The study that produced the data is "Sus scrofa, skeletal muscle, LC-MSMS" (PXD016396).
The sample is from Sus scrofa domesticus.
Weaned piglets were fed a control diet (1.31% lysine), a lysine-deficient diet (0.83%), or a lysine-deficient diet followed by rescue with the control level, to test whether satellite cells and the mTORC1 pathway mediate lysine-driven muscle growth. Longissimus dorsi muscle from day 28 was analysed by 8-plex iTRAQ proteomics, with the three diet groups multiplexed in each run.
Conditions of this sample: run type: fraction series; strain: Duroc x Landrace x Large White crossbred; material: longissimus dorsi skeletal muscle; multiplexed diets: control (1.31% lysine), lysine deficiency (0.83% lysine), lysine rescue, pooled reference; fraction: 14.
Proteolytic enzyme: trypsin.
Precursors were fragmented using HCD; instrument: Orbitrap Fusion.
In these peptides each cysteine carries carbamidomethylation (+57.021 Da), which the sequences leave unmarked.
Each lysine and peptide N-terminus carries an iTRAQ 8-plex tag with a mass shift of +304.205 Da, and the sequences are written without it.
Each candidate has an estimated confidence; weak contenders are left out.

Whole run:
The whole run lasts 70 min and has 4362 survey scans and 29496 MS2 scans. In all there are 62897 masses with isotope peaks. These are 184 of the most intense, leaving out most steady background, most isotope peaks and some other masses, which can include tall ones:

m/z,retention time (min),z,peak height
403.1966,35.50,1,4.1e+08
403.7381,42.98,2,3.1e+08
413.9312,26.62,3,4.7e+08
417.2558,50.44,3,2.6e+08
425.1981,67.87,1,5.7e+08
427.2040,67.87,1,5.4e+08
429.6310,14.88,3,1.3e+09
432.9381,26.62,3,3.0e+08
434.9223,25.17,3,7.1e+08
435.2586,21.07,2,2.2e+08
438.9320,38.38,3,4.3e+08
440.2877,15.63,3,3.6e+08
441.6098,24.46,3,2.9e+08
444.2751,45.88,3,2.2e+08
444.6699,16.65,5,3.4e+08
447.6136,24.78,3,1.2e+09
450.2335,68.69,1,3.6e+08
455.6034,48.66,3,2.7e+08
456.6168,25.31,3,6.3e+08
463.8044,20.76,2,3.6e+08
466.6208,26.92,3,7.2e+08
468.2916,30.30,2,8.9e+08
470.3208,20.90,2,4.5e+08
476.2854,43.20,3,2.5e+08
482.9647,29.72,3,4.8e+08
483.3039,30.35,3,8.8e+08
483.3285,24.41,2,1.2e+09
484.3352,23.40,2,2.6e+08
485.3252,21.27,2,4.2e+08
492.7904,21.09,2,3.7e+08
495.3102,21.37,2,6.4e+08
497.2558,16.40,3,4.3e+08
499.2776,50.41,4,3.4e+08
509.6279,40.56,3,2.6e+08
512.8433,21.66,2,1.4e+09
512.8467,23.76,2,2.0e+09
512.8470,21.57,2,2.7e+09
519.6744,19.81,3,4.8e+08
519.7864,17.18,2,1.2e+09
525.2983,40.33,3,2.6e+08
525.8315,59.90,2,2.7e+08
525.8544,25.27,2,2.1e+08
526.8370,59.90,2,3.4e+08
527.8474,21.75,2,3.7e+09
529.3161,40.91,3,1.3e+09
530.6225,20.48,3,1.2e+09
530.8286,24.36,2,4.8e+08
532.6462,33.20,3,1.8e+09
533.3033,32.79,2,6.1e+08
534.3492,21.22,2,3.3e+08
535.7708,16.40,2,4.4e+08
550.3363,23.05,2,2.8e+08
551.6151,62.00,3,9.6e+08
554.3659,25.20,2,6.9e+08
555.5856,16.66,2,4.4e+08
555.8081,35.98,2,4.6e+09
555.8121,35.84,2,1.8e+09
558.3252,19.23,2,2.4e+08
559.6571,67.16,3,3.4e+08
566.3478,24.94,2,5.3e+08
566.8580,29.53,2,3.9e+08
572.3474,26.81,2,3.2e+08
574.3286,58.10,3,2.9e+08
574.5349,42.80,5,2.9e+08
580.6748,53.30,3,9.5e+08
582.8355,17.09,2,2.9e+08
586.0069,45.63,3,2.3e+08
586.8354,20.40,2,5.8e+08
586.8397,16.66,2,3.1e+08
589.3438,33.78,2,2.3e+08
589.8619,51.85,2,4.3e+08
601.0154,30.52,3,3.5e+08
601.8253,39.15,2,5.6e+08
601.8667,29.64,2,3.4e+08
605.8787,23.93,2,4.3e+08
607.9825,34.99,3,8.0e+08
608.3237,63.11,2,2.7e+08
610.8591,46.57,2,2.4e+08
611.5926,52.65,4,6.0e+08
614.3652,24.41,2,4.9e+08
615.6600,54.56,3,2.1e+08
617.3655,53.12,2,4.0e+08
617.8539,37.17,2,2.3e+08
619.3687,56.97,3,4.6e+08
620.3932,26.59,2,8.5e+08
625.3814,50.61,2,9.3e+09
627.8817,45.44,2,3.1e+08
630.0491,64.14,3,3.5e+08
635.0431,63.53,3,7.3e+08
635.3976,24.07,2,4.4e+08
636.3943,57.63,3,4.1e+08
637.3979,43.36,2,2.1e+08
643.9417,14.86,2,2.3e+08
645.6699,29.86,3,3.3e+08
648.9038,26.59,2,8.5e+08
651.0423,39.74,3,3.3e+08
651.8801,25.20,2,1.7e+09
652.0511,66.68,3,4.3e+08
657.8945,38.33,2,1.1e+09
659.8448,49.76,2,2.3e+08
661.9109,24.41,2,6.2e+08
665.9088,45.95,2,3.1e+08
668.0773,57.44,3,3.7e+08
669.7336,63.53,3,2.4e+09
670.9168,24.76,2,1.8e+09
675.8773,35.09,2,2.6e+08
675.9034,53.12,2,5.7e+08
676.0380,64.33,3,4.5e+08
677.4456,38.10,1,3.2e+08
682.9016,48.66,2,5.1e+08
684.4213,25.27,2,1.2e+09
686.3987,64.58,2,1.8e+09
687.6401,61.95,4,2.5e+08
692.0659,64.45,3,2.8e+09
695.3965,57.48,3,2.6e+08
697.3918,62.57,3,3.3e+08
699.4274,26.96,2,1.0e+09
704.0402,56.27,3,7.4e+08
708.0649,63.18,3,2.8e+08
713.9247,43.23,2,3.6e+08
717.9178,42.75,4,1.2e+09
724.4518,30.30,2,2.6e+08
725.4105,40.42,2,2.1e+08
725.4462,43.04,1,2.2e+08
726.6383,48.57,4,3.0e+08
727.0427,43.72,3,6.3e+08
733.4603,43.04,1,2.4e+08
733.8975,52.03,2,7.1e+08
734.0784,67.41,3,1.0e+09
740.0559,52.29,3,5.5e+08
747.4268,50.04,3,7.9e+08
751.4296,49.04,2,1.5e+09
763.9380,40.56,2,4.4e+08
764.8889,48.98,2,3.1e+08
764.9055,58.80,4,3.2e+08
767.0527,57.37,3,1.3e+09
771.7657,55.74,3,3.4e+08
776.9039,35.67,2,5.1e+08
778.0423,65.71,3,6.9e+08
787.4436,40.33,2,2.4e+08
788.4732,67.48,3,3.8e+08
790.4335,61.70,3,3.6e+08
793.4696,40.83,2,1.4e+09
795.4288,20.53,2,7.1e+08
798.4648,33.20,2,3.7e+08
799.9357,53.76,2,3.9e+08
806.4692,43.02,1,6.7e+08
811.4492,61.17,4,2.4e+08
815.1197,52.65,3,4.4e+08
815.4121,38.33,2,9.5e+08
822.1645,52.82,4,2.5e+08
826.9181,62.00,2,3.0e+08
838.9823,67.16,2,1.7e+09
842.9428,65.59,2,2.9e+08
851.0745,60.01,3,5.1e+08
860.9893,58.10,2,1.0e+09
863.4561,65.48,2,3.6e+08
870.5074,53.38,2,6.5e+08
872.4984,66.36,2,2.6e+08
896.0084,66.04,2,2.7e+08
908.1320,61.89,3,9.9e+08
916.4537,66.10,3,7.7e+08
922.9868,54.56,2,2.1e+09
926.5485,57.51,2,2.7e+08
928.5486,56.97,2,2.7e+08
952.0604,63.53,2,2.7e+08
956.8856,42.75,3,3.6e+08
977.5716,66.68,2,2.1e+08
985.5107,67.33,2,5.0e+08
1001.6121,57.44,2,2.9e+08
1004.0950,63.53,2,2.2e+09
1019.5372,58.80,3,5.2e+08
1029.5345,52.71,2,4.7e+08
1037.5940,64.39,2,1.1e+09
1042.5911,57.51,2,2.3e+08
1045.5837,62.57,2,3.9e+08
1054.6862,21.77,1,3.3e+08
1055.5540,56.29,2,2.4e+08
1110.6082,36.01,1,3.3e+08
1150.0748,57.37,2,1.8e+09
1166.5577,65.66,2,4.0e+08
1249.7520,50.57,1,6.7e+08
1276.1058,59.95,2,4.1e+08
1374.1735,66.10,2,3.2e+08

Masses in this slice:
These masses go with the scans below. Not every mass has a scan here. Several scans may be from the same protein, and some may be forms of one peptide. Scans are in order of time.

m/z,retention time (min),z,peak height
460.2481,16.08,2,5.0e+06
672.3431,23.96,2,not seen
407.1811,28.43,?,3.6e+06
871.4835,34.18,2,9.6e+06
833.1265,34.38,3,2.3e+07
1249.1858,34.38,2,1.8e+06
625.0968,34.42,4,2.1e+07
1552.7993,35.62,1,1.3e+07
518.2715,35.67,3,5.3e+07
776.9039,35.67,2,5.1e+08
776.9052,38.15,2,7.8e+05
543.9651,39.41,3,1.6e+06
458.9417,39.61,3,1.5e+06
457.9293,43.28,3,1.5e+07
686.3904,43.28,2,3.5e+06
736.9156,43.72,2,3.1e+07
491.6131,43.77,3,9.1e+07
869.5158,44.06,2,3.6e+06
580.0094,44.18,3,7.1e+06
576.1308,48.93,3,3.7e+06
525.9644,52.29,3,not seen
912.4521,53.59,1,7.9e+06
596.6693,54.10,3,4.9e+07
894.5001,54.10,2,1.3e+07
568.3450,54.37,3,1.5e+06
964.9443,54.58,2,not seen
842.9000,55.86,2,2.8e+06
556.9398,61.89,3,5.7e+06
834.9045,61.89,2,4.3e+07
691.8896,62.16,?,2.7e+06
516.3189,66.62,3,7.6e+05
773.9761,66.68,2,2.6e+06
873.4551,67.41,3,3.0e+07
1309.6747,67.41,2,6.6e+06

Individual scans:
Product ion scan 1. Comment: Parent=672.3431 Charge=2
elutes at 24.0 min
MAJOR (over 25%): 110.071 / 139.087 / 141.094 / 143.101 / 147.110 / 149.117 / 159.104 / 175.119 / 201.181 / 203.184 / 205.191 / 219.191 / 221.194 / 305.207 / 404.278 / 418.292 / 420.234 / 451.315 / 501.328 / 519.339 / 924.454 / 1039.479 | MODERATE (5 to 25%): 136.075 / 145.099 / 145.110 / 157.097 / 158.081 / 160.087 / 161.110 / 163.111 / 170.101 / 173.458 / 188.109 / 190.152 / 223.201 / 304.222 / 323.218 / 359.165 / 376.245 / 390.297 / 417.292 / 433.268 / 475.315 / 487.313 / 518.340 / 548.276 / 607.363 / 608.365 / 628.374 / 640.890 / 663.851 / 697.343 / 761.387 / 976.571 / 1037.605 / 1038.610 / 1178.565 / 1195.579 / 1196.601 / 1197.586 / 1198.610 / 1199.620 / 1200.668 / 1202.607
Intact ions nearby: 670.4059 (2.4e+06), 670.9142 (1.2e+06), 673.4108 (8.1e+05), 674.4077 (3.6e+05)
Fragment annotation:
m/z 175.119: y1
m/z 548.276: y5
m/z 761.387: y7
m/z 924.454: y8
m/z 420.234: b1
m/z 697.343: b3
m/z 359.165: y3-17
m/z 136.075: Imm-Y
Proposed sequence: DYNVTANSR
Certainty: fairly confident, 90%
Source protein: L-lactate dehydrogenase A chain (LDHA, P00339)

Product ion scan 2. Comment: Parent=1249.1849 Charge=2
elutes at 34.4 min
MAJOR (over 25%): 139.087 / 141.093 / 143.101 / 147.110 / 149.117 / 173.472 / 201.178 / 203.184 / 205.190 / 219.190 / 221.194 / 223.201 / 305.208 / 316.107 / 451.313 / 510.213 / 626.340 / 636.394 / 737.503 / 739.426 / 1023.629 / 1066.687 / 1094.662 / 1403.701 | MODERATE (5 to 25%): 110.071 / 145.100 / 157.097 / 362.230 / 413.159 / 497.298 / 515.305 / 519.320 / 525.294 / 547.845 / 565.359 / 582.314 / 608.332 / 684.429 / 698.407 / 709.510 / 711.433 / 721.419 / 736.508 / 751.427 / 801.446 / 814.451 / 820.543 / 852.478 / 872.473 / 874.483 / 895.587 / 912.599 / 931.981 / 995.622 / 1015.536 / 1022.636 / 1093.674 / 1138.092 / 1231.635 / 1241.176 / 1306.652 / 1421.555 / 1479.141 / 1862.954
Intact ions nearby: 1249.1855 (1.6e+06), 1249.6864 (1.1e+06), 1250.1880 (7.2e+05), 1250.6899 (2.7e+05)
Fragment annotation:
m/z 451.313: y1
m/z 565.359: y2
m/z 636.394: y3
m/z 751.427: y4
m/z 852.478: y5
m/z 1015.536: y6
m/z 1306.652: y9
m/z 1403.701: y10
m/z 737.503: b1
m/z 895.587: b3
m/z 1023.629: b4
m/z 1094.662: b5
m/z 698.407: b8^2
m/z 1231.635: y8-18
m/z 820.543: b2-18
m/z 814.451: b10-18^2
m/z 709.510: a1
Proposed sequence: KTGQAPGFSYTDANK
Certainty: confident, 99%
Source protein: Cytochrome c (CYCS, P62895)

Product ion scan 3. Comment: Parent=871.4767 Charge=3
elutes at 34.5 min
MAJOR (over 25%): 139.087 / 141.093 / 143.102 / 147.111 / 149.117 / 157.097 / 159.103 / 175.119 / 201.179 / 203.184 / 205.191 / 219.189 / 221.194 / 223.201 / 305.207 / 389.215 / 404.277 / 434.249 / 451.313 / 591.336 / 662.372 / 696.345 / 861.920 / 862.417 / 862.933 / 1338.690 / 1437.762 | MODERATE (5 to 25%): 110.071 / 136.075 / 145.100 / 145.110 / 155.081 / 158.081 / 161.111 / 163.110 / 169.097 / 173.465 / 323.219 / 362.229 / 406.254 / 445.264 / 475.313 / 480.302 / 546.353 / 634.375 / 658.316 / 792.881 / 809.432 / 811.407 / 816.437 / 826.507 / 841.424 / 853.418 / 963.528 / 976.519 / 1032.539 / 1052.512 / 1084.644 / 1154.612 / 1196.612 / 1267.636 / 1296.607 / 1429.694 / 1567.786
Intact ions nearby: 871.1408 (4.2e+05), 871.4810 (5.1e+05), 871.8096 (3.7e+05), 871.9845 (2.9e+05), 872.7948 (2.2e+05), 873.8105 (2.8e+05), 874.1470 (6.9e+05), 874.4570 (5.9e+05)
Fragment annotation:
m/z 451.313: y1
m/z 406.254: b1
m/z 591.336: b3
m/z 662.372: b4
m/z 816.437: b6
m/z 963.528: b7
m/z 1429.694: b11
m/z 445.264: b2-18
m/z 1032.539: b8-18
m/z 1196.612: b9-17
m/z 634.375: a4
m/z 136.075: Imm-Y
Proposed sequence: TGQAPGFSYTDANKNK selected as M+1
Certainty: fairly confident, 85%
Source protein: Cytochrome c (CYCS, P62895)

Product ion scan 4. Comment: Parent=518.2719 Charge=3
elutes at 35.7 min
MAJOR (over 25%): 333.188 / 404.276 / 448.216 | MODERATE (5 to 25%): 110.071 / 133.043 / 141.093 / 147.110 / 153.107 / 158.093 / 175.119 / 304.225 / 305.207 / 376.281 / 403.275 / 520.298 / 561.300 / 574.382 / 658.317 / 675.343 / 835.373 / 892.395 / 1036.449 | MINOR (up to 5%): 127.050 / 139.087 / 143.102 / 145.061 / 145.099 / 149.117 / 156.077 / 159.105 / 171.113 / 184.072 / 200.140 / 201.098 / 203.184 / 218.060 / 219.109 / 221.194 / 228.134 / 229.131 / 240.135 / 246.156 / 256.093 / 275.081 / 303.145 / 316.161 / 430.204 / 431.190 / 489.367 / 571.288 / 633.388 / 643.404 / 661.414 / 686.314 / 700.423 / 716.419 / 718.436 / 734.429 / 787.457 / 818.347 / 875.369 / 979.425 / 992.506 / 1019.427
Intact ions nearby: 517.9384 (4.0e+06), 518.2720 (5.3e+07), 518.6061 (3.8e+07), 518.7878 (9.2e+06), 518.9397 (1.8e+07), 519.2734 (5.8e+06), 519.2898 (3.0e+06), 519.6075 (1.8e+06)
Fragment annotation:
m/z 175.119: y1
m/z 246.156: y2
m/z 333.188: y3
m/z 448.216: y4
m/z 561.300: y5
m/z 675.343: y6
m/z 835.373: y7
m/z 892.395: y8
m/z 979.425: y9
m/z 1036.449: y10
m/z 574.382: b3
m/z 661.414: b4
m/z 718.436: b5
m/z 992.506: b7
m/z 158.093: y1-17
m/z 229.131: y2-17
m/z 316.161: y3-17
m/z 430.204: y4-18
m/z 431.190: y4-17
m/z 658.317: y6-17
m/z 818.347: y7-17
m/z 875.369: y8-17
m/z 1019.427: y10-17
m/z 643.404: b4-18
m/z 700.423: b5-18
m/z 489.367: a2
m/z 127.050: internal GS-18
m/z 145.061: internal GS
m/z 171.113: internal IG
m/z 200.140: internal NL-28
m/z 218.060: internal GC
m/z 228.134: internal NL
m/z 275.081: internal CN
m/z 133.043: Imm-C(cam)
Proposed sequence: VIGSGCNLDSAR
Certainty: confident, 99%
Source protein: L-lactate dehydrogenase A chain (LDHA, P00339) (or a close relative)

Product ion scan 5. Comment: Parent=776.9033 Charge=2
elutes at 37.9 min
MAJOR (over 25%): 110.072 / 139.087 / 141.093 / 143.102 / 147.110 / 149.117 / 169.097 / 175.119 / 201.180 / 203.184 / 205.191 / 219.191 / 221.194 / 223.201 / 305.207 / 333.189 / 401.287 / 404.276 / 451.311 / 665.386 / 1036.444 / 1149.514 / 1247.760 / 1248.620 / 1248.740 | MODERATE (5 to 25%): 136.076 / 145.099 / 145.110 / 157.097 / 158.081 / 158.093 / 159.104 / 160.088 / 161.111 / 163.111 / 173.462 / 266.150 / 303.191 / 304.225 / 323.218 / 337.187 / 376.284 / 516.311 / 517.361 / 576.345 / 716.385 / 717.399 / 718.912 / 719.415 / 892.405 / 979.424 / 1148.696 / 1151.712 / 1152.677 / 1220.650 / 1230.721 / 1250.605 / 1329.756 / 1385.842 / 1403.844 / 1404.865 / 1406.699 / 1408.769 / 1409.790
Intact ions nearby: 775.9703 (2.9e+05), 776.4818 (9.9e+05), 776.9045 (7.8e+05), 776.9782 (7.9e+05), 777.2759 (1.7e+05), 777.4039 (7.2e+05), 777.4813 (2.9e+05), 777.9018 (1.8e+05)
The same neutral mass as scan 4, at another charge, but 2 min later. Shared peaks include that scan's y1, y3, y8, y9 and y10.
Fragment annotation:
m/z 175.119: y1
m/z 333.189: y3
m/z 892.405: y8
m/z 979.424: y9
m/z 1036.444: y10
m/z 1149.514: y11
m/z 404.276: b1
m/z 517.361: b2
m/z 158.093: y1-17
m/z 376.284: a1
Proposed sequence: VIGSGCNLDSAR
Certainty: confident, 99%
Source protein: L-lactate dehydrogenase A chain (LDHA, P00339) (or a close relative)

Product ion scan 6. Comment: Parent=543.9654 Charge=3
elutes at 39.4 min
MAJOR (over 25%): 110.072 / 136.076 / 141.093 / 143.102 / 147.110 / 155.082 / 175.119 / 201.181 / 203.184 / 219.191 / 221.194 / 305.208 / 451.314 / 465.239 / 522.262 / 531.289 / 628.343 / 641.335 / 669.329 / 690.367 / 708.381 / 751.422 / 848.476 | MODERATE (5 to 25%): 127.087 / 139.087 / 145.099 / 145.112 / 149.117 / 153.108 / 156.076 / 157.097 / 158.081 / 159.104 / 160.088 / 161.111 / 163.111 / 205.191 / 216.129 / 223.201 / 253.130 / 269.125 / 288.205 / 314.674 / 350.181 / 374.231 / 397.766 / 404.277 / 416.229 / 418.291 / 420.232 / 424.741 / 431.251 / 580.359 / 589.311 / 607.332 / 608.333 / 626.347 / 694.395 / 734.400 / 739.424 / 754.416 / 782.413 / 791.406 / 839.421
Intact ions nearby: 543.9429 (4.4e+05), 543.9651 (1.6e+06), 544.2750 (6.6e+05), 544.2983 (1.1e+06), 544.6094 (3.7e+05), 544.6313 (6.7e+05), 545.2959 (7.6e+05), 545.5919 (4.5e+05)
Fragment annotation:
m/z 451.314: y1
m/z 580.359: y2
m/z 694.395: y3
m/z 751.422: y4
m/z 848.476: y5
m/z 424.741: y5^2
m/z 465.239: b1
m/z 522.262: b2
m/z 669.329: b3
m/z 782.413: b4
m/z 734.400: y4-17
m/z 416.229: y5-17^2
m/z 641.335: a3
m/z 754.416: a4
m/z 269.125: internal PGN
m/z 305.208: cleaved tag
Proposed sequence: CGFLPGNEK
Certainty: confident, 99%
Source protein: Proteasome activator complex subunit 2 (PSME2, Q863Z0)

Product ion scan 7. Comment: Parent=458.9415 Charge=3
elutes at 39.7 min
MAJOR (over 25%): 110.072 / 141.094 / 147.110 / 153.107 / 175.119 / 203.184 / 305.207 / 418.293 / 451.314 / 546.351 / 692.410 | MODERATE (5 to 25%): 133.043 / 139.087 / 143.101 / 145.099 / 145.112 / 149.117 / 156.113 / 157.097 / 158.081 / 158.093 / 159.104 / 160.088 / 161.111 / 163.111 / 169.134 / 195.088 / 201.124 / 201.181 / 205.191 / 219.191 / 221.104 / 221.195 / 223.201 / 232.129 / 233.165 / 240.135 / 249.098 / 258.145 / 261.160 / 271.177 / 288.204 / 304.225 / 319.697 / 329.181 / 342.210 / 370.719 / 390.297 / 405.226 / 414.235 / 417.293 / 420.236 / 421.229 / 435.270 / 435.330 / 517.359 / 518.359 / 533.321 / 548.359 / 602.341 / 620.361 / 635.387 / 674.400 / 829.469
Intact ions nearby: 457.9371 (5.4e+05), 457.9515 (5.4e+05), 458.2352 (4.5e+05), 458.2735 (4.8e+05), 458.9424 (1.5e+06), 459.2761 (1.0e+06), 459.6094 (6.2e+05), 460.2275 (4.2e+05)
Fragment annotation:
m/z 175.119: y1
m/z 288.204: y2
m/z 435.270: y3
m/z 548.359: y4
m/z 635.387: y5
m/z 692.410: y6
m/z 829.469: y7
m/z 418.293: b1
m/z 546.351: b2
m/z 342.210: b3^2
m/z 370.719: b4^2
m/z 414.235: b5^2
m/z 158.093: y1-17
m/z 271.177: y2-17
m/z 674.400: y6-18
m/z 405.226: b5-18^2
m/z 390.297: a1
m/z 518.359: a2
m/z 195.088: internal HG
m/z 201.124: internal SL
m/z 233.165: internal LF-28
m/z 240.135: internal GSL-18
m/z 258.145: internal GSL
m/z 261.160: internal LF
m/z 110.072: Imm-H
Proposed sequence: LQHGSLFLR
Certainty: confident, 99%
Source protein: L-lactate dehydrogenase A chain (LDHA, P00339)

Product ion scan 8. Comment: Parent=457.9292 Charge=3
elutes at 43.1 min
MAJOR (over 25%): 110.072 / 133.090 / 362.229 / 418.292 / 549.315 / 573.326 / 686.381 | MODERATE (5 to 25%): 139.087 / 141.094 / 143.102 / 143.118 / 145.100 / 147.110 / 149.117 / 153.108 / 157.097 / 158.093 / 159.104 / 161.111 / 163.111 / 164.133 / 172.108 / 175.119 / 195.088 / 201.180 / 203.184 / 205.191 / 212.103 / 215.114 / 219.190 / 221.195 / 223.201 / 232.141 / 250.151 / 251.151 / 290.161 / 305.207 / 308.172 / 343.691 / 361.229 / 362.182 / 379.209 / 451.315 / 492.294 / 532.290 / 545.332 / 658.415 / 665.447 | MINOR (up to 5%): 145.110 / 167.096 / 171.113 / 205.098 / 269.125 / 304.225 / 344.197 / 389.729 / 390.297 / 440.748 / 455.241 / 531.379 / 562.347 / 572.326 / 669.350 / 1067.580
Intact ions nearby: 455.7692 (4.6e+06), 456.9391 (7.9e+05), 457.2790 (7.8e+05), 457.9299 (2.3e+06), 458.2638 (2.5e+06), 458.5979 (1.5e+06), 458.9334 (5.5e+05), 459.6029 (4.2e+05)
Fragment annotation:
m/z 175.119: y1
m/z 232.141: y2
m/z 379.209: y3
m/z 492.294: y4
m/z 549.315: y5
m/z 343.691: y6^2
m/z 573.326: b3
m/z 440.748: b6^2
m/z 158.093: y1-17
m/z 215.114: y2-17
m/z 362.182: y3-17
m/z 532.290: y5-17
m/z 669.350: y6-17
m/z 545.332: a3
m/z 143.118: internal GL-28
m/z 171.113: internal GL
m/z 195.088: internal HG
m/z 205.098: internal FG
m/z 212.103: internal PN
m/z 251.151: internal LH
m/z 308.172: internal LHG
m/z 455.241: internal HGLF
m/z 110.072: Imm-H
Proposed sequence: GPNLHGLFGR
Certainty: confident, 99%
Source protein: Cytochrome c (CYCS, P62895)

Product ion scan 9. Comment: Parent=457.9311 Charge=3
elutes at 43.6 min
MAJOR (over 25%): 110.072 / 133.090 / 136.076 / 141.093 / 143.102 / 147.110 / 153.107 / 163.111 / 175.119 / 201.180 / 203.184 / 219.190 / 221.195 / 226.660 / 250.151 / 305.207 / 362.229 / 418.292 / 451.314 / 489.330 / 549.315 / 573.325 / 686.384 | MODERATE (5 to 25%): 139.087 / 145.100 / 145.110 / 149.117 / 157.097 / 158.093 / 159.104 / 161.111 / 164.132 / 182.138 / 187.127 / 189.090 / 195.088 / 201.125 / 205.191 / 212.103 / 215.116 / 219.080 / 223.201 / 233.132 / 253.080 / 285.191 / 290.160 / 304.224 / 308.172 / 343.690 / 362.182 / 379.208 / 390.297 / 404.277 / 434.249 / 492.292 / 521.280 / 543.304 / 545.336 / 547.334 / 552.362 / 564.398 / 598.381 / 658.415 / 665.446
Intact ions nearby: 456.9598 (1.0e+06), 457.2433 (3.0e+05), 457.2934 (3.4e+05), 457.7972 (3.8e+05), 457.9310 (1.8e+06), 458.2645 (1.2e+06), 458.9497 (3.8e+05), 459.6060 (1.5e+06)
The same precursor as scan 8 and at about the same time. The peaks in common include that scan's b3, y1, y3, y4, y5 and y6^2.
Fragment annotation:
m/z 175.119: y1
m/z 379.208: y3
m/z 492.292: y4
m/z 549.315: y5
m/z 343.690: y6^2
m/z 362.229: b1
m/z 573.325: b3
m/z 158.093: y1-17
m/z 215.116: y2-17
m/z 362.182: y3-17
m/z 545.336: a3
m/z 308.172: internal LHG
m/z 110.072: Imm-H
Proposed sequence: GPNLHGLFGR
Certainty: confident, 99%
Source protein: Cytochrome c (CYCS, P62895)

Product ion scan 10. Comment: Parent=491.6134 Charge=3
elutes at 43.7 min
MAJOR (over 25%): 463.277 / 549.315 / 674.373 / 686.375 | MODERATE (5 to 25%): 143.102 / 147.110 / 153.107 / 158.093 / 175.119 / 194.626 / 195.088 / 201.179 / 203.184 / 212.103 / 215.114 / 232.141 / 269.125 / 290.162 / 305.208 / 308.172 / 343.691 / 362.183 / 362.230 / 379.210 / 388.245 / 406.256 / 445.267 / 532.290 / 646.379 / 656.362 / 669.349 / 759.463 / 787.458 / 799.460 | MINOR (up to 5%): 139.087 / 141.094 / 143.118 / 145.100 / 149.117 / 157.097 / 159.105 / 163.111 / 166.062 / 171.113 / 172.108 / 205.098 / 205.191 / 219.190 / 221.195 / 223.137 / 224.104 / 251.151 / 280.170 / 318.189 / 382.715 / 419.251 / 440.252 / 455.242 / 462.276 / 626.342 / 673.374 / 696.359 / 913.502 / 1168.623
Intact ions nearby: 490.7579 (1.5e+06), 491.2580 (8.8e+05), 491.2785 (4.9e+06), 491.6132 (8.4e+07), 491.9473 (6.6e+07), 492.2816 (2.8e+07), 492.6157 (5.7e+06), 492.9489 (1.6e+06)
Against scan 9, the neutral mass is about 101.05 Da heavier. Recurring here: scan 9's y1, y3, y5 and y6^2. Moved by the same mass: that scan's b3 to 674.373 (b4 here).
Fragment annotation:
m/z 175.119: y1
m/z 232.141: y2
m/z 379.210: y3
m/z 549.315: y5
m/z 686.375: y6
m/z 343.691: y6^2
m/z 799.460: y7
m/z 913.502: y8
m/z 674.373: b4
m/z 787.458: b5
m/z 158.093: y1-17
m/z 215.114: y2-17
m/z 362.183: y3-17
m/z 532.290: y5-17
m/z 669.349: y6-17
m/z 445.267: b2-18
m/z 656.362: b4-18
m/z 759.463: a5
m/z 143.118: internal GL-28
m/z 171.113: internal GL
m/z 195.088: internal HG
m/z 205.098: internal FG
m/z 212.103: internal PN
m/z 251.151: internal LH
m/z 269.125: internal GPN
m/z 308.172: internal LHG
m/z 455.242: internal HGLF
Proposed sequence: TGPNLHGLFGR
Certainty: confident, 99%
Source protein: Cytochrome c (CYCS, P62895)

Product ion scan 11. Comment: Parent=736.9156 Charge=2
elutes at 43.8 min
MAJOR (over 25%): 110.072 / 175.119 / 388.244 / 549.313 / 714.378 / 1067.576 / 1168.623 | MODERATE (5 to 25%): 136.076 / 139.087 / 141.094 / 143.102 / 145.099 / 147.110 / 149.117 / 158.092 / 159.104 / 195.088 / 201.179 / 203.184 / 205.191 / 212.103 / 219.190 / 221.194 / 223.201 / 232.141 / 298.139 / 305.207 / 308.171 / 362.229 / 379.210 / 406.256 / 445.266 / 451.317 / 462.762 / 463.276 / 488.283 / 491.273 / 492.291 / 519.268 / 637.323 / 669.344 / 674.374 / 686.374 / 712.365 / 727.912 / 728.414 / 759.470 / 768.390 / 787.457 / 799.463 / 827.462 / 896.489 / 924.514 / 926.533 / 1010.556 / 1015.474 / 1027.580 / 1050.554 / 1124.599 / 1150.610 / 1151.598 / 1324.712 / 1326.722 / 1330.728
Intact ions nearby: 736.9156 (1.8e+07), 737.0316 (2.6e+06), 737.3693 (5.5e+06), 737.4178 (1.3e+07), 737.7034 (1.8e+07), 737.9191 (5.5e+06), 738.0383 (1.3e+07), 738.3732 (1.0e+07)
The same neutral mass as scan 10, in a different charge state and at about the same time. The peaks in common include that scan's b4, b5, y1, y2, y3, y5, y6 and y7.
Fragment annotation:
m/z 175.119: y1
m/z 232.141: y2
m/z 379.210: y3
m/z 492.291: y4
m/z 549.313: y5
m/z 686.374: y6
m/z 799.463: y7
m/z 1010.556: y9
m/z 1067.576: y10
m/z 406.256: b1
m/z 463.276: b2
m/z 674.374: b4
m/z 787.457: b5
m/z 924.514: b6
m/z 462.762: b6^2
m/z 491.273: b7^2
m/z 158.092: y1-17
m/z 669.344: y6-17
m/z 896.489: y8-17
m/z 1050.554: y10-17
m/z 445.266: b2-18
m/z 759.470: a5
m/z 727.912: precursor-18^2
m/z 728.414: precursor-17^2
m/z 195.088: internal HG
m/z 212.103: internal PN
m/z 308.171: internal LHG
m/z 519.268: internal PNLHG
m/z 110.072: Imm-H
Proposed sequence: TGPNLHGLFGR
Certainty: confident, 99%
Source protein: Cytochrome c (CYCS, P62895)

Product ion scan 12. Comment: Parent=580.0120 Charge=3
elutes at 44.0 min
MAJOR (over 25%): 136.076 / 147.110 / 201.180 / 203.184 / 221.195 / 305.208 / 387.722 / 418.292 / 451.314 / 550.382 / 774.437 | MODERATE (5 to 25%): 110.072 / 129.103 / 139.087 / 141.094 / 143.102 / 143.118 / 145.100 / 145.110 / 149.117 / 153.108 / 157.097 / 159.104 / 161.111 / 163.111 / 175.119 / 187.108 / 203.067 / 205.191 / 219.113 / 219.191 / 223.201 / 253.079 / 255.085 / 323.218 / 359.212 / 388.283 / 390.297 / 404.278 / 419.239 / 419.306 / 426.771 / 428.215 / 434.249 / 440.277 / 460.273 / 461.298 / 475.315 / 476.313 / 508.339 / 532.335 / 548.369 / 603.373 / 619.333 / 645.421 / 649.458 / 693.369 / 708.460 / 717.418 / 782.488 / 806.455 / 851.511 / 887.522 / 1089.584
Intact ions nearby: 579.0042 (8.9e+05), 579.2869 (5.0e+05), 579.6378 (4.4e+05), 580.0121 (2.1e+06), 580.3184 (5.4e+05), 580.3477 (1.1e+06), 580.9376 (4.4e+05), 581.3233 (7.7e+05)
Fragment annotation:
m/z 451.314: y1
m/z 550.382: y2
m/z 649.458: y3
m/z 851.511: y5
m/z 418.292: b1
m/z 475.315: b2
m/z 603.373: b3
m/z 717.418: b4
m/z 774.437: b5
m/z 887.522: b6
m/z 1089.584: b8
m/z 390.297: a1
Proposed sequence: LGQNGISDVVK
Certainty: confident, 99%
Source protein: L-lactate dehydrogenase A chain (LDHA, P00339)

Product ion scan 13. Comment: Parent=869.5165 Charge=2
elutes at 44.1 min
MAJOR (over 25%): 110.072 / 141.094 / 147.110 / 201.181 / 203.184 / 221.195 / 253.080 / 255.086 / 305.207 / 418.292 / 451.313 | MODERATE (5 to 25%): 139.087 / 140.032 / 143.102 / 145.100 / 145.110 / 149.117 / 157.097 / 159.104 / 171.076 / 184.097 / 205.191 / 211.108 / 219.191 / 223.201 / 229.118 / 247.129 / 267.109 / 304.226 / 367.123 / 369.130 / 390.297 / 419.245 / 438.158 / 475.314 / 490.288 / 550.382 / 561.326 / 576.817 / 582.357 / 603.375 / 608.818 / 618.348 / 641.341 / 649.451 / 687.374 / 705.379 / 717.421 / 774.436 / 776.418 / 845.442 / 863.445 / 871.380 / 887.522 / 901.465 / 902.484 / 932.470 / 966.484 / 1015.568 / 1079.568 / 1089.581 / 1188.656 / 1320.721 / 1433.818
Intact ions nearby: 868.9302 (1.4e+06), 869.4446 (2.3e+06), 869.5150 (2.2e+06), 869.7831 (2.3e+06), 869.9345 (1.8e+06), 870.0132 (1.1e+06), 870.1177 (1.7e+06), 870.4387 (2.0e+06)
Same neutral mass as scan 12, in a different charge state and at about the same time. Shared peaks include scan 12's b3, b4, b5, b6, b8, y1, y2 and y3.
Fragment annotation:
m/z 451.313: y1
m/z 550.382: y2
m/z 649.451: y3
m/z 1320.721: y10
m/z 418.292: b1
m/z 475.314: b2
m/z 603.375: b3
m/z 717.421: b4
m/z 774.436: b5
m/z 887.522: b6
m/z 1089.581: b8
m/z 1188.656: b9
m/z 390.297: a1
Proposed sequence: LGQNGISDVVK
Certainty: confident, 99%
Source protein: L-lactate dehydrogenase A chain (LDHA, P00339)

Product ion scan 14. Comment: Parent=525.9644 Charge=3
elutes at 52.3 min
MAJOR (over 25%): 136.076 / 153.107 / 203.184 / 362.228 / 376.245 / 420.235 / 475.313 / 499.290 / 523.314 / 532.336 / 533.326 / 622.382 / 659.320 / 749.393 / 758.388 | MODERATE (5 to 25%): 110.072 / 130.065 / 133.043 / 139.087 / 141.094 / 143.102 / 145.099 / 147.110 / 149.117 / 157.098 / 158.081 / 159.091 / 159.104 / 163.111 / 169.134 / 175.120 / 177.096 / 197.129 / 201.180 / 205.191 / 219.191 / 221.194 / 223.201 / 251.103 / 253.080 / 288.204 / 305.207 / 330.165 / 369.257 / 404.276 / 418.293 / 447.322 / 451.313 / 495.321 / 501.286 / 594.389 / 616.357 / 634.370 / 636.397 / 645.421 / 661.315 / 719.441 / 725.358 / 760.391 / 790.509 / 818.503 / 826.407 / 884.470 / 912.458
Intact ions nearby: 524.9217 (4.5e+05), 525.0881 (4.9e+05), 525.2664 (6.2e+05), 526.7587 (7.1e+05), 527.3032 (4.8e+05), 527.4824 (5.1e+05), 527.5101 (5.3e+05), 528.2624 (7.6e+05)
Fragment annotation:
m/z 175.120: y1
m/z 725.358: y6
m/z 826.407: y7
m/z 376.245: b1
m/z 523.314: b2
m/z 636.397: b3
m/z 495.321: a2
m/z 136.076: Imm-Y
Proposed sequence: AFIITGQTYTR selected as M+1
Certainty: leaning, 65%
Source protein: Adenylosuccinate lyase (ADSL, A0A8W4F877), if the peptide is right

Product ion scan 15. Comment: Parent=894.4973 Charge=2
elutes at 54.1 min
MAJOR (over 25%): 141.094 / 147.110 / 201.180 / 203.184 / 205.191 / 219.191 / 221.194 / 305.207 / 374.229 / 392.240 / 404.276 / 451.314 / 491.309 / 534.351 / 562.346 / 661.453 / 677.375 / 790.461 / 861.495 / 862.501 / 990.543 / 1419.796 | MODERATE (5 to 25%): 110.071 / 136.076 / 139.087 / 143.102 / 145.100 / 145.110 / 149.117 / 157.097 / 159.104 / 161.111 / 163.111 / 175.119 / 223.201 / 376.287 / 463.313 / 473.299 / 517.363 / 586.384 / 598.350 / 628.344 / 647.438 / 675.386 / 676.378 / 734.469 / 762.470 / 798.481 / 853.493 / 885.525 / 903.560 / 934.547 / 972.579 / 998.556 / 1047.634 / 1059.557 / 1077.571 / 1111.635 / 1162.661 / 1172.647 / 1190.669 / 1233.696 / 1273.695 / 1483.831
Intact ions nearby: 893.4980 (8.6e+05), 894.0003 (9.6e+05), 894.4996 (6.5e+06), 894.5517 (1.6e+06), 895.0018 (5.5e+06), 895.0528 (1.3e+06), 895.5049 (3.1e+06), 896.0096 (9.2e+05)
Fragment annotation:
m/z 451.314: y1
m/z 598.350: y2
m/z 798.481: y4
m/z 998.556: y6
m/z 1111.635: y7
m/z 392.240: b1
m/z 491.309: b2
m/z 562.346: b3
m/z 677.375: b4
m/z 790.461: b5
m/z 861.495: b6
m/z 990.543: b7
m/z 1077.571: b8
m/z 1190.669: b9
m/z 647.438: y3-64
m/z 734.469: y4-64
m/z 934.547: y6-64
m/z 1047.634: y7-64
m/z 1233.696: y9-64
m/z 473.299: b2-18
m/z 1059.557: b8-18
m/z 1172.647: b9-18
m/z 1273.695: b10-64
m/z 463.313: a2
m/z 534.351: a3
m/z 1162.661: a9
m/z 862.501: precursor-64^2
Proposed sequence: SVADLAESIM[Oxidation]K
Certainty: confident, 99%
Source protein: L-lactate dehydrogenase A chain (LDHA, P00339)

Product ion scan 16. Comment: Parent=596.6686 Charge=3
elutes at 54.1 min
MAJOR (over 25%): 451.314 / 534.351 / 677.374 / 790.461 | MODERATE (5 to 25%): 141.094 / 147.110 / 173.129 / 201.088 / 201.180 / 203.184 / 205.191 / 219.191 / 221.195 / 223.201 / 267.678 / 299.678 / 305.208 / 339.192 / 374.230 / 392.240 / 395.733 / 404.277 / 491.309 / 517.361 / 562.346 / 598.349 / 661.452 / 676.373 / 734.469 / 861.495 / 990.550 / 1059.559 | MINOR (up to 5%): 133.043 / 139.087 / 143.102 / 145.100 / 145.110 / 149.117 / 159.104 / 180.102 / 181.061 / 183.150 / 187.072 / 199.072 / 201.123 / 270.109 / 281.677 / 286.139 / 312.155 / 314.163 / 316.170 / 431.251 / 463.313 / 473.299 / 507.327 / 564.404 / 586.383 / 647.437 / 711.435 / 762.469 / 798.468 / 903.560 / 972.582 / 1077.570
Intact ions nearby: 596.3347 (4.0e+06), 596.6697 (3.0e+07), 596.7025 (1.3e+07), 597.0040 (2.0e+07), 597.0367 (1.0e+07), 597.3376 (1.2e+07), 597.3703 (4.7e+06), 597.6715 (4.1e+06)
The same neutral mass as scan 15, at another charge and at about the same time. Shared peaks include that scan's b4, b5, b6, b7, b8, y1, y2 and y4.
Fragment annotation:
m/z 451.314: y1
m/z 598.349: y2
m/z 299.678: y2^2
m/z 711.435: y3
m/z 798.468: y4
m/z 392.240: b1
m/z 491.309: b2
m/z 562.346: b3
m/z 677.374: b4
m/z 790.461: b5
m/z 861.495: b6
m/z 990.550: b7
m/z 1077.570: b8
m/z 267.678: y2-64^2
m/z 647.437: y3-64
m/z 734.469: y4-64
m/z 473.299: b2-18
m/z 1059.559: b8-18
m/z 463.313: a2
m/z 534.351: a3
m/z 762.469: a5
m/z 173.129: internal SI-28
m/z 187.072: internal AD
m/z 201.088: internal AE
m/z 201.123: internal SI
m/z 286.139: internal VAD
Proposed sequence: SVADLAESIM[Oxidation]K
Certainty: confident, 99%
Source protein: L-lactate dehydrogenase A chain (LDHA, P00339)

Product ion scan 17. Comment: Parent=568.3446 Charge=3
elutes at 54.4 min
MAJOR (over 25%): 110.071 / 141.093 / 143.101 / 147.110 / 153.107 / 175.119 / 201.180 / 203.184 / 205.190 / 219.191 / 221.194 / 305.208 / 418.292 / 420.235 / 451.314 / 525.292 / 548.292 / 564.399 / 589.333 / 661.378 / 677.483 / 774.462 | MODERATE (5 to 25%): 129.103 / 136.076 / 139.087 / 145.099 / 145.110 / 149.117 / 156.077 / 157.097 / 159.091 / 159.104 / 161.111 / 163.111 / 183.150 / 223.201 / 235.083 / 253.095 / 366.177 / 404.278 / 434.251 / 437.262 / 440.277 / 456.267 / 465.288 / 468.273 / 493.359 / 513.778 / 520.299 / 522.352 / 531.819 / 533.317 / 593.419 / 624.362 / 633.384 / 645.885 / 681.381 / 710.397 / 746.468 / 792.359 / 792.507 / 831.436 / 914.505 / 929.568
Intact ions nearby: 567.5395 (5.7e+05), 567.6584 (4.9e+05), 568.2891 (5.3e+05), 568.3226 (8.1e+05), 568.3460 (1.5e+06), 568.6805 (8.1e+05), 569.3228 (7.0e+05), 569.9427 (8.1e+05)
Fragment annotation:
m/z 451.314: y1
m/z 564.399: y2
m/z 677.483: y3
m/z 792.507: y4
m/z 929.568: y5
m/z 465.288: y5^2
m/z 420.235: b1
m/z 548.292: b2
m/z 661.378: b3
m/z 774.462: b4
m/z 456.267: b5^2
m/z 513.778: b6^2
m/z 520.299: a2
m/z 633.384: a3
m/z 746.468: a4
m/z 366.177: internal IHN[Deamidated]
m/z 110.071: Imm-H
Proposed sequence: DQLIHN[Deamidated]LLK
Certainty: confident, 99%
Source protein: L-lactate dehydrogenase A chain (LDHA, P00339)

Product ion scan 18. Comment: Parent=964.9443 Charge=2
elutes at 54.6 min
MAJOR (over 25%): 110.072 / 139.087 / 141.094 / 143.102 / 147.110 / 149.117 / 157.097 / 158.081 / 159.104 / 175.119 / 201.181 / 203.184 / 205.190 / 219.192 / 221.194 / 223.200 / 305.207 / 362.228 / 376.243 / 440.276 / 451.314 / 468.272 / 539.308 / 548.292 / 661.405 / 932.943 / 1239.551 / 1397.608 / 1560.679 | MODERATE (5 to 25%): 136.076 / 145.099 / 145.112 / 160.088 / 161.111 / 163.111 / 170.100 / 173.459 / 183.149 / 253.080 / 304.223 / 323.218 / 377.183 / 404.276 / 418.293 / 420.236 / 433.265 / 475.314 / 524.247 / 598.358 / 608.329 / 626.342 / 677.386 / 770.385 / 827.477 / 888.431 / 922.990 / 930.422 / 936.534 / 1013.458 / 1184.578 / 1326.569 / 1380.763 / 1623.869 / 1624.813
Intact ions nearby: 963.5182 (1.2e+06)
Fragment annotation:
m/z 175.119: y1
m/z 377.183: y3
m/z 524.247: y4
m/z 770.385: y6
m/z 930.422: y7
m/z 468.272: b1
m/z 539.308: b2
m/z 626.342: b3
m/z 1013.458: y8-64
m/z 1239.551: y10-64
m/z 608.329: b3-18
m/z 440.276: a1
m/z 598.358: a3
m/z 932.943: precursor-64^2
m/z 136.076: Imm-Y
Proposed sequence: YASPEM[Oxidation]CFVFSDR
Certainty: confident, 99%
Source protein: Adenylosuccinate lyase (ADSL, A0A8W4F877)

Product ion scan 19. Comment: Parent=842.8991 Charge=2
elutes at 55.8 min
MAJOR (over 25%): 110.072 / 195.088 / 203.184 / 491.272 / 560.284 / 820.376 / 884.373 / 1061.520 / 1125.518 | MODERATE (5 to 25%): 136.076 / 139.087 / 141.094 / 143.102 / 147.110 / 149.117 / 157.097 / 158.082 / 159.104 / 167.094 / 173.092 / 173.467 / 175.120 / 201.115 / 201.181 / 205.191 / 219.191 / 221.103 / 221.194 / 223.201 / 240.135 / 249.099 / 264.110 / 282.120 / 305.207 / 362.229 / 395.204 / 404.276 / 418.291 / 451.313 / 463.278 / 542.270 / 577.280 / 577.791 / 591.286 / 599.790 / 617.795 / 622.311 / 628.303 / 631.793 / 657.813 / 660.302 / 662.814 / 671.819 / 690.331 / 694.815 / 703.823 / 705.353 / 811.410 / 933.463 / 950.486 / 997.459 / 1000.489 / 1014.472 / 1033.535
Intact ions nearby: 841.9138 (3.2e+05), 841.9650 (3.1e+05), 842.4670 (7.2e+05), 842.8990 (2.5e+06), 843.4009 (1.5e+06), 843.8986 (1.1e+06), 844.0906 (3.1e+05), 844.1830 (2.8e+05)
Fragment annotation:
m/z 560.284: y5
m/z 362.229: b1
m/z 491.272: b2
m/z 622.311: b3
m/z 884.373: b5
m/z 997.459: b6
m/z 1125.518: b7
m/z 631.793: b8^2
m/z 660.302: b9^2
m/z 703.823: b10^2
m/z 542.270: y5-18
m/z 705.353: b4-64
m/z 820.376: b5-64
m/z 933.463: b6-64
m/z 1061.520: b7-64
m/z 694.815: b10-18^2
m/z 463.278: a2
m/z 264.110: internal HGS-18
m/z 282.120: internal HGS
m/z 395.204: internal HGSL
m/z 110.072: Imm-H
Proposed sequence: GEMM[Oxidation]DLQHGSLF
Certainty: fairly confident, 95%
Source protein: L-lactate dehydrogenase A chain (LDHA, P00339) (or a close relative)

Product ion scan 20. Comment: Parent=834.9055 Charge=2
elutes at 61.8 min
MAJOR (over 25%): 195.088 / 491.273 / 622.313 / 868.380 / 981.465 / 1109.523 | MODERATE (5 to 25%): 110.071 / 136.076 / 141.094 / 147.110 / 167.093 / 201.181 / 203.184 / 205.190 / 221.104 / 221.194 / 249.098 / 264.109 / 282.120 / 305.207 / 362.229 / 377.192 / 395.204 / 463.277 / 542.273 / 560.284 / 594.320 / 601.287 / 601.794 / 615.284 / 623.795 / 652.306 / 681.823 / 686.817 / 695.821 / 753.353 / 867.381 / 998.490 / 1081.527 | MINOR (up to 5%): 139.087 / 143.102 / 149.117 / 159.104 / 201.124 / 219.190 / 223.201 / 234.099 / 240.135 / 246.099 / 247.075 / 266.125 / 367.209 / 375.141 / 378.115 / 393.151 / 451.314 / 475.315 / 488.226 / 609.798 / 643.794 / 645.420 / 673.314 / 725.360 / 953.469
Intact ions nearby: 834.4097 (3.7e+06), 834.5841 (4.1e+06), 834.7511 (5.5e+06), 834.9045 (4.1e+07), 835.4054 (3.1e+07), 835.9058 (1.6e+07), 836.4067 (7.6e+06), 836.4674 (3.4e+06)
Against scan 19, the neutral mass is about 15.99 Da lighter. Recurring here: that scan's b1, b2, b3 and y5. Moved by the same mass, divided by the ion's charge: that scan's b5 to 868.380, b6 to 981.465, b7 to 1109.523, b8^2 to 623.795, b9^2 to 652.306.
Fragment annotation:
m/z 560.284: y5
m/z 362.229: b1
m/z 491.273: b2
m/z 622.313: b3
m/z 753.353: b4
m/z 868.380: b5
m/z 981.465: b6
m/z 1109.523: b7
m/z 623.795: b8^2
m/z 652.306: b9^2
m/z 695.821: b10^2
m/z 542.273: y5-18
m/z 615.284: b8-17^2
m/z 643.794: b9-17^2
m/z 686.817: b10-18^2
m/z 463.277: a2
m/z 594.320: a3
m/z 725.360: a4
m/z 953.469: a6
m/z 1081.527: a7
m/z 167.093: internal HG-28
m/z 195.088: internal HG
m/z 201.124: internal SL
m/z 247.075: internal MD
m/z 264.109: internal HGS-18
m/z 266.125: internal QH
m/z 282.120: internal HGS
m/z 378.115: internal MMD
m/z 395.204: internal HGSL
m/z 110.071: Imm-H
Proposed sequence: GEMMDLQHGSLF
Certainty: confident, 99%
Source protein: L-lactate dehydrogenase A chain (LDHA, P00339) (or a close relative)

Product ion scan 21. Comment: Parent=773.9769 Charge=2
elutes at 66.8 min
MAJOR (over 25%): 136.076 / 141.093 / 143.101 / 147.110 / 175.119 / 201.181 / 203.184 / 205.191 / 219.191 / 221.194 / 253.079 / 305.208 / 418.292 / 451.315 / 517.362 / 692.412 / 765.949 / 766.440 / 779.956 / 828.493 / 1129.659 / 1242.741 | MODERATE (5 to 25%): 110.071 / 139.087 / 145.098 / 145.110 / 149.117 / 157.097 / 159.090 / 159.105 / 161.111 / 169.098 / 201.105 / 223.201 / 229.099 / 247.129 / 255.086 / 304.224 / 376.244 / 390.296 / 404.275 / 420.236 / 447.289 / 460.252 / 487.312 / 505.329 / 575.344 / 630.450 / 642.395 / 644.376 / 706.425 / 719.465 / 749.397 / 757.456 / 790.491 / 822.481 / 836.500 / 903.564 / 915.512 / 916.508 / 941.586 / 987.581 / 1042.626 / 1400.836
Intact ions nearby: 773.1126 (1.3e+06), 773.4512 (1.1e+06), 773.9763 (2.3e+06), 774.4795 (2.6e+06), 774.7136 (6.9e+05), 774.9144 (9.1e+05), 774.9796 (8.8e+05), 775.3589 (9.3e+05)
Fragment annotation:
m/z 175.119: y1
m/z 460.252: y4
m/z 644.376: y6
m/z 757.456: y7
m/z 828.493: y8
m/z 941.586: y9
m/z 1042.626: y10
m/z 1129.659: y11
m/z 418.292: b1
m/z 505.329: b2
m/z 719.465: b4
m/z 790.491: b5
m/z 487.312: b2-18
Proposed sequence: LSTIALALGVER
Certainty: confident, 99%
Source protein: Serine/threonine-protein phosphatase 2A 65 kDa regulatory subunit A alpha isoform (PPP2R1A, P54612) (or a close relative)

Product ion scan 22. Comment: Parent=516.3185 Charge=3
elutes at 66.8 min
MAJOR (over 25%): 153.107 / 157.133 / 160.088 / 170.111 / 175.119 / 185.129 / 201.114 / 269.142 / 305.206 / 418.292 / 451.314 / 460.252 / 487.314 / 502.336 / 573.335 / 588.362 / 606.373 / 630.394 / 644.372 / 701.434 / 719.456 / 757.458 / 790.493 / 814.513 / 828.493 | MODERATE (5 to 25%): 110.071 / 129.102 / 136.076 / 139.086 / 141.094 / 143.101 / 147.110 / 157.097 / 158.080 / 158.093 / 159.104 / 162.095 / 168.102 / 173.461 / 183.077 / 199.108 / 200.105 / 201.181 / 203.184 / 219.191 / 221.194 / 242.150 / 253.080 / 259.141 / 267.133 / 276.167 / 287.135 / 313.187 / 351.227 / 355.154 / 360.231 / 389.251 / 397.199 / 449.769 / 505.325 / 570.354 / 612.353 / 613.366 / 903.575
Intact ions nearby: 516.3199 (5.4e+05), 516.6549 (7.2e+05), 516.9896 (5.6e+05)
The same neutral mass as scan 21, in a different charge state and at about the same time. Shared peaks include scan 21's b2, b4, b5, y1, y4, y6, y7 and y8.
Fragment annotation:
m/z 175.119: y1
m/z 460.252: y4
m/z 573.335: y5
m/z 644.372: y6
m/z 757.458: y7
m/z 828.493: y8
m/z 418.292: b1
m/z 505.325: b2
m/z 606.373: b3
m/z 719.456: b4
m/z 790.493: b5
m/z 903.575: b6
m/z 158.093: y1-17
m/z 287.135: y2-17
m/z 487.314: b2-18
m/z 588.362: b3-18
m/z 129.102: internal GV-28
m/z 157.097: internal GV
m/z 157.133: internal IA-28
m/z 185.129: internal IA
m/z 242.150: internal ALG
Proposed sequence: LSTIALALGVER
Certainty: confident, 99%
Source protein: Serine/threonine-protein phosphatase 2A 65 kDa regulatory subunit A alpha isoform (PPP2R1A, P54612) (or a close relative)

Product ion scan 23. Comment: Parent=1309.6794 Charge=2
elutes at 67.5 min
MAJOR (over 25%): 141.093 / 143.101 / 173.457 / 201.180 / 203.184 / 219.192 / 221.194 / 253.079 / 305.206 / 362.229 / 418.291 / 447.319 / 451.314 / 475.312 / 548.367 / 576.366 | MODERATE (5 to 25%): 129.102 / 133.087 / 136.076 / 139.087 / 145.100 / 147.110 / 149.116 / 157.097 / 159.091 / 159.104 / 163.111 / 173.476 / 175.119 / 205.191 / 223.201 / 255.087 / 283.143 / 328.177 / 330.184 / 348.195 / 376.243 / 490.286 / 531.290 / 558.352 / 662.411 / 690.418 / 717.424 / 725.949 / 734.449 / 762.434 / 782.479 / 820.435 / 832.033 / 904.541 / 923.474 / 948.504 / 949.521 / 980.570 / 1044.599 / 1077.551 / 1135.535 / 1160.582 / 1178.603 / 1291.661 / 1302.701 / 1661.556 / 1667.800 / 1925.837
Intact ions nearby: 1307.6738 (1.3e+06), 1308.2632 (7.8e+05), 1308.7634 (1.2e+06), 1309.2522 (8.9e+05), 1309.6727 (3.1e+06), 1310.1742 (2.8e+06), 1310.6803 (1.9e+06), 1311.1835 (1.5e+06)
Fragment annotation:
m/z 451.314: y1
m/z 548.367: y2
m/z 662.411: y3
m/z 904.541: y5
m/z 362.229: b1
m/z 475.312: b2
m/z 576.366: b3
m/z 762.434: b4
m/z 948.504: b6
m/z 1077.551: b7
m/z 1178.603: b8
m/z 1291.661: b9
m/z 558.352: b3-18
m/z 1160.582: b8-18
m/z 447.319: a2
m/z 734.449: a4
m/z 136.076: Imm-Y
m/z 159.091: Imm-W
Proposed sequence: GITWGEETLMEYLENPK
Certainty: confident, 99%
Source protein: Cytochrome c (CYCS, P62895)

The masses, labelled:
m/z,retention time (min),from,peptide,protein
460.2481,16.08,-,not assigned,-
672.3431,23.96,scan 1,DYNVTANSR,LDHA
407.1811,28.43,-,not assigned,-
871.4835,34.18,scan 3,TGQAPGFSYTDANKNK selected as M+1,CYCS
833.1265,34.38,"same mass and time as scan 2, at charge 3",KTGQAPGFSYTDANK,CYCS
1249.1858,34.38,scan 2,KTGQAPGFSYTDANK,CYCS
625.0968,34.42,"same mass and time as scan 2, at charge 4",KTGQAPGFSYTDANK,CYCS
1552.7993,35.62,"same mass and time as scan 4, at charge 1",VIGSGCNLDSAR,LDHA (or a close relative)
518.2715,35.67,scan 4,VIGSGCNLDSAR,LDHA (or a close relative)
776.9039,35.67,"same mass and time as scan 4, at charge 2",VIGSGCNLDSAR,LDHA (or a close relative)
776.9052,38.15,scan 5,VIGSGCNLDSAR,LDHA (or a close relative)
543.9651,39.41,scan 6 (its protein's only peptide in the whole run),CGFLPGNEK,PSME2 (rests on one peptide)
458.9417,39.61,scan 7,LQHGSLFLR,LDHA
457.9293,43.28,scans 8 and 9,GPNLHGLFGR,CYCS
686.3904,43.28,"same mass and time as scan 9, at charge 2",GPNLHGLFGR,CYCS
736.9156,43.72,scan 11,TGPNLHGLFGR,CYCS
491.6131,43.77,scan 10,TGPNLHGLFGR,CYCS
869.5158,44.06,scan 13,LGQNGISDVVK,LDHA
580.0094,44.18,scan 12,LGQNGISDVVK,LDHA
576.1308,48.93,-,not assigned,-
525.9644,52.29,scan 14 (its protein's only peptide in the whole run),AFIITGQTYTR selected as M+1 (uncertain),"ADSL, if the peptide is right (rests on one peptide)"
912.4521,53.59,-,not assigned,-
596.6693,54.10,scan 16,SVADLAESIM[Oxidation]K,LDHA
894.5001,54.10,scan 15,SVADLAESIM[Oxidation]K,LDHA
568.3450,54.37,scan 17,DQLIHN[Deamidated]LLK,LDHA
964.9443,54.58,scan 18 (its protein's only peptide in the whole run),YASPEM[Oxidation]CFVFSDR,ADSL (rests on one peptide)
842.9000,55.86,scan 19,GEMM[Oxidation]DLQHGSLF,LDHA (or a close relative)
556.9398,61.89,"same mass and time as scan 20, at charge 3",GEMMDLQHGSLF,LDHA (or a close relative)
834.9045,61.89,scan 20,GEMMDLQHGSLF,LDHA (or a close relative)
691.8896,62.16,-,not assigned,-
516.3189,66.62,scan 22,LSTIALALGVER,PPP2R1A (or a close relative)
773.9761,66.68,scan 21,LSTIALALGVER,PPP2R1A (or a close relative)
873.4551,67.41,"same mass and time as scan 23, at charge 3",GITWGEETLMEYLENPK,CYCS
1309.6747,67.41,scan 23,GITWGEETLMEYLENPK,CYCS

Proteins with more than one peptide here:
- Scans 1, 4, 5, 7, 12, 13, 15, 16, 17, 19 and 20: 7 peptides of L-lactate dehydrogenase A chain (LDHA, P00339). These scans cover residues 6-14, 60-73, 82-90, 158-169, 255-265 and 295-305 of its 332 residues. 2 of the peptides could also come from a close relative.
- Scans 2, 3, 8, 9, 10, 11 and 23: 5 peptides of Cytochrome c (CYCS, P62895). These scans cover residues 29-73 of its 105 residues.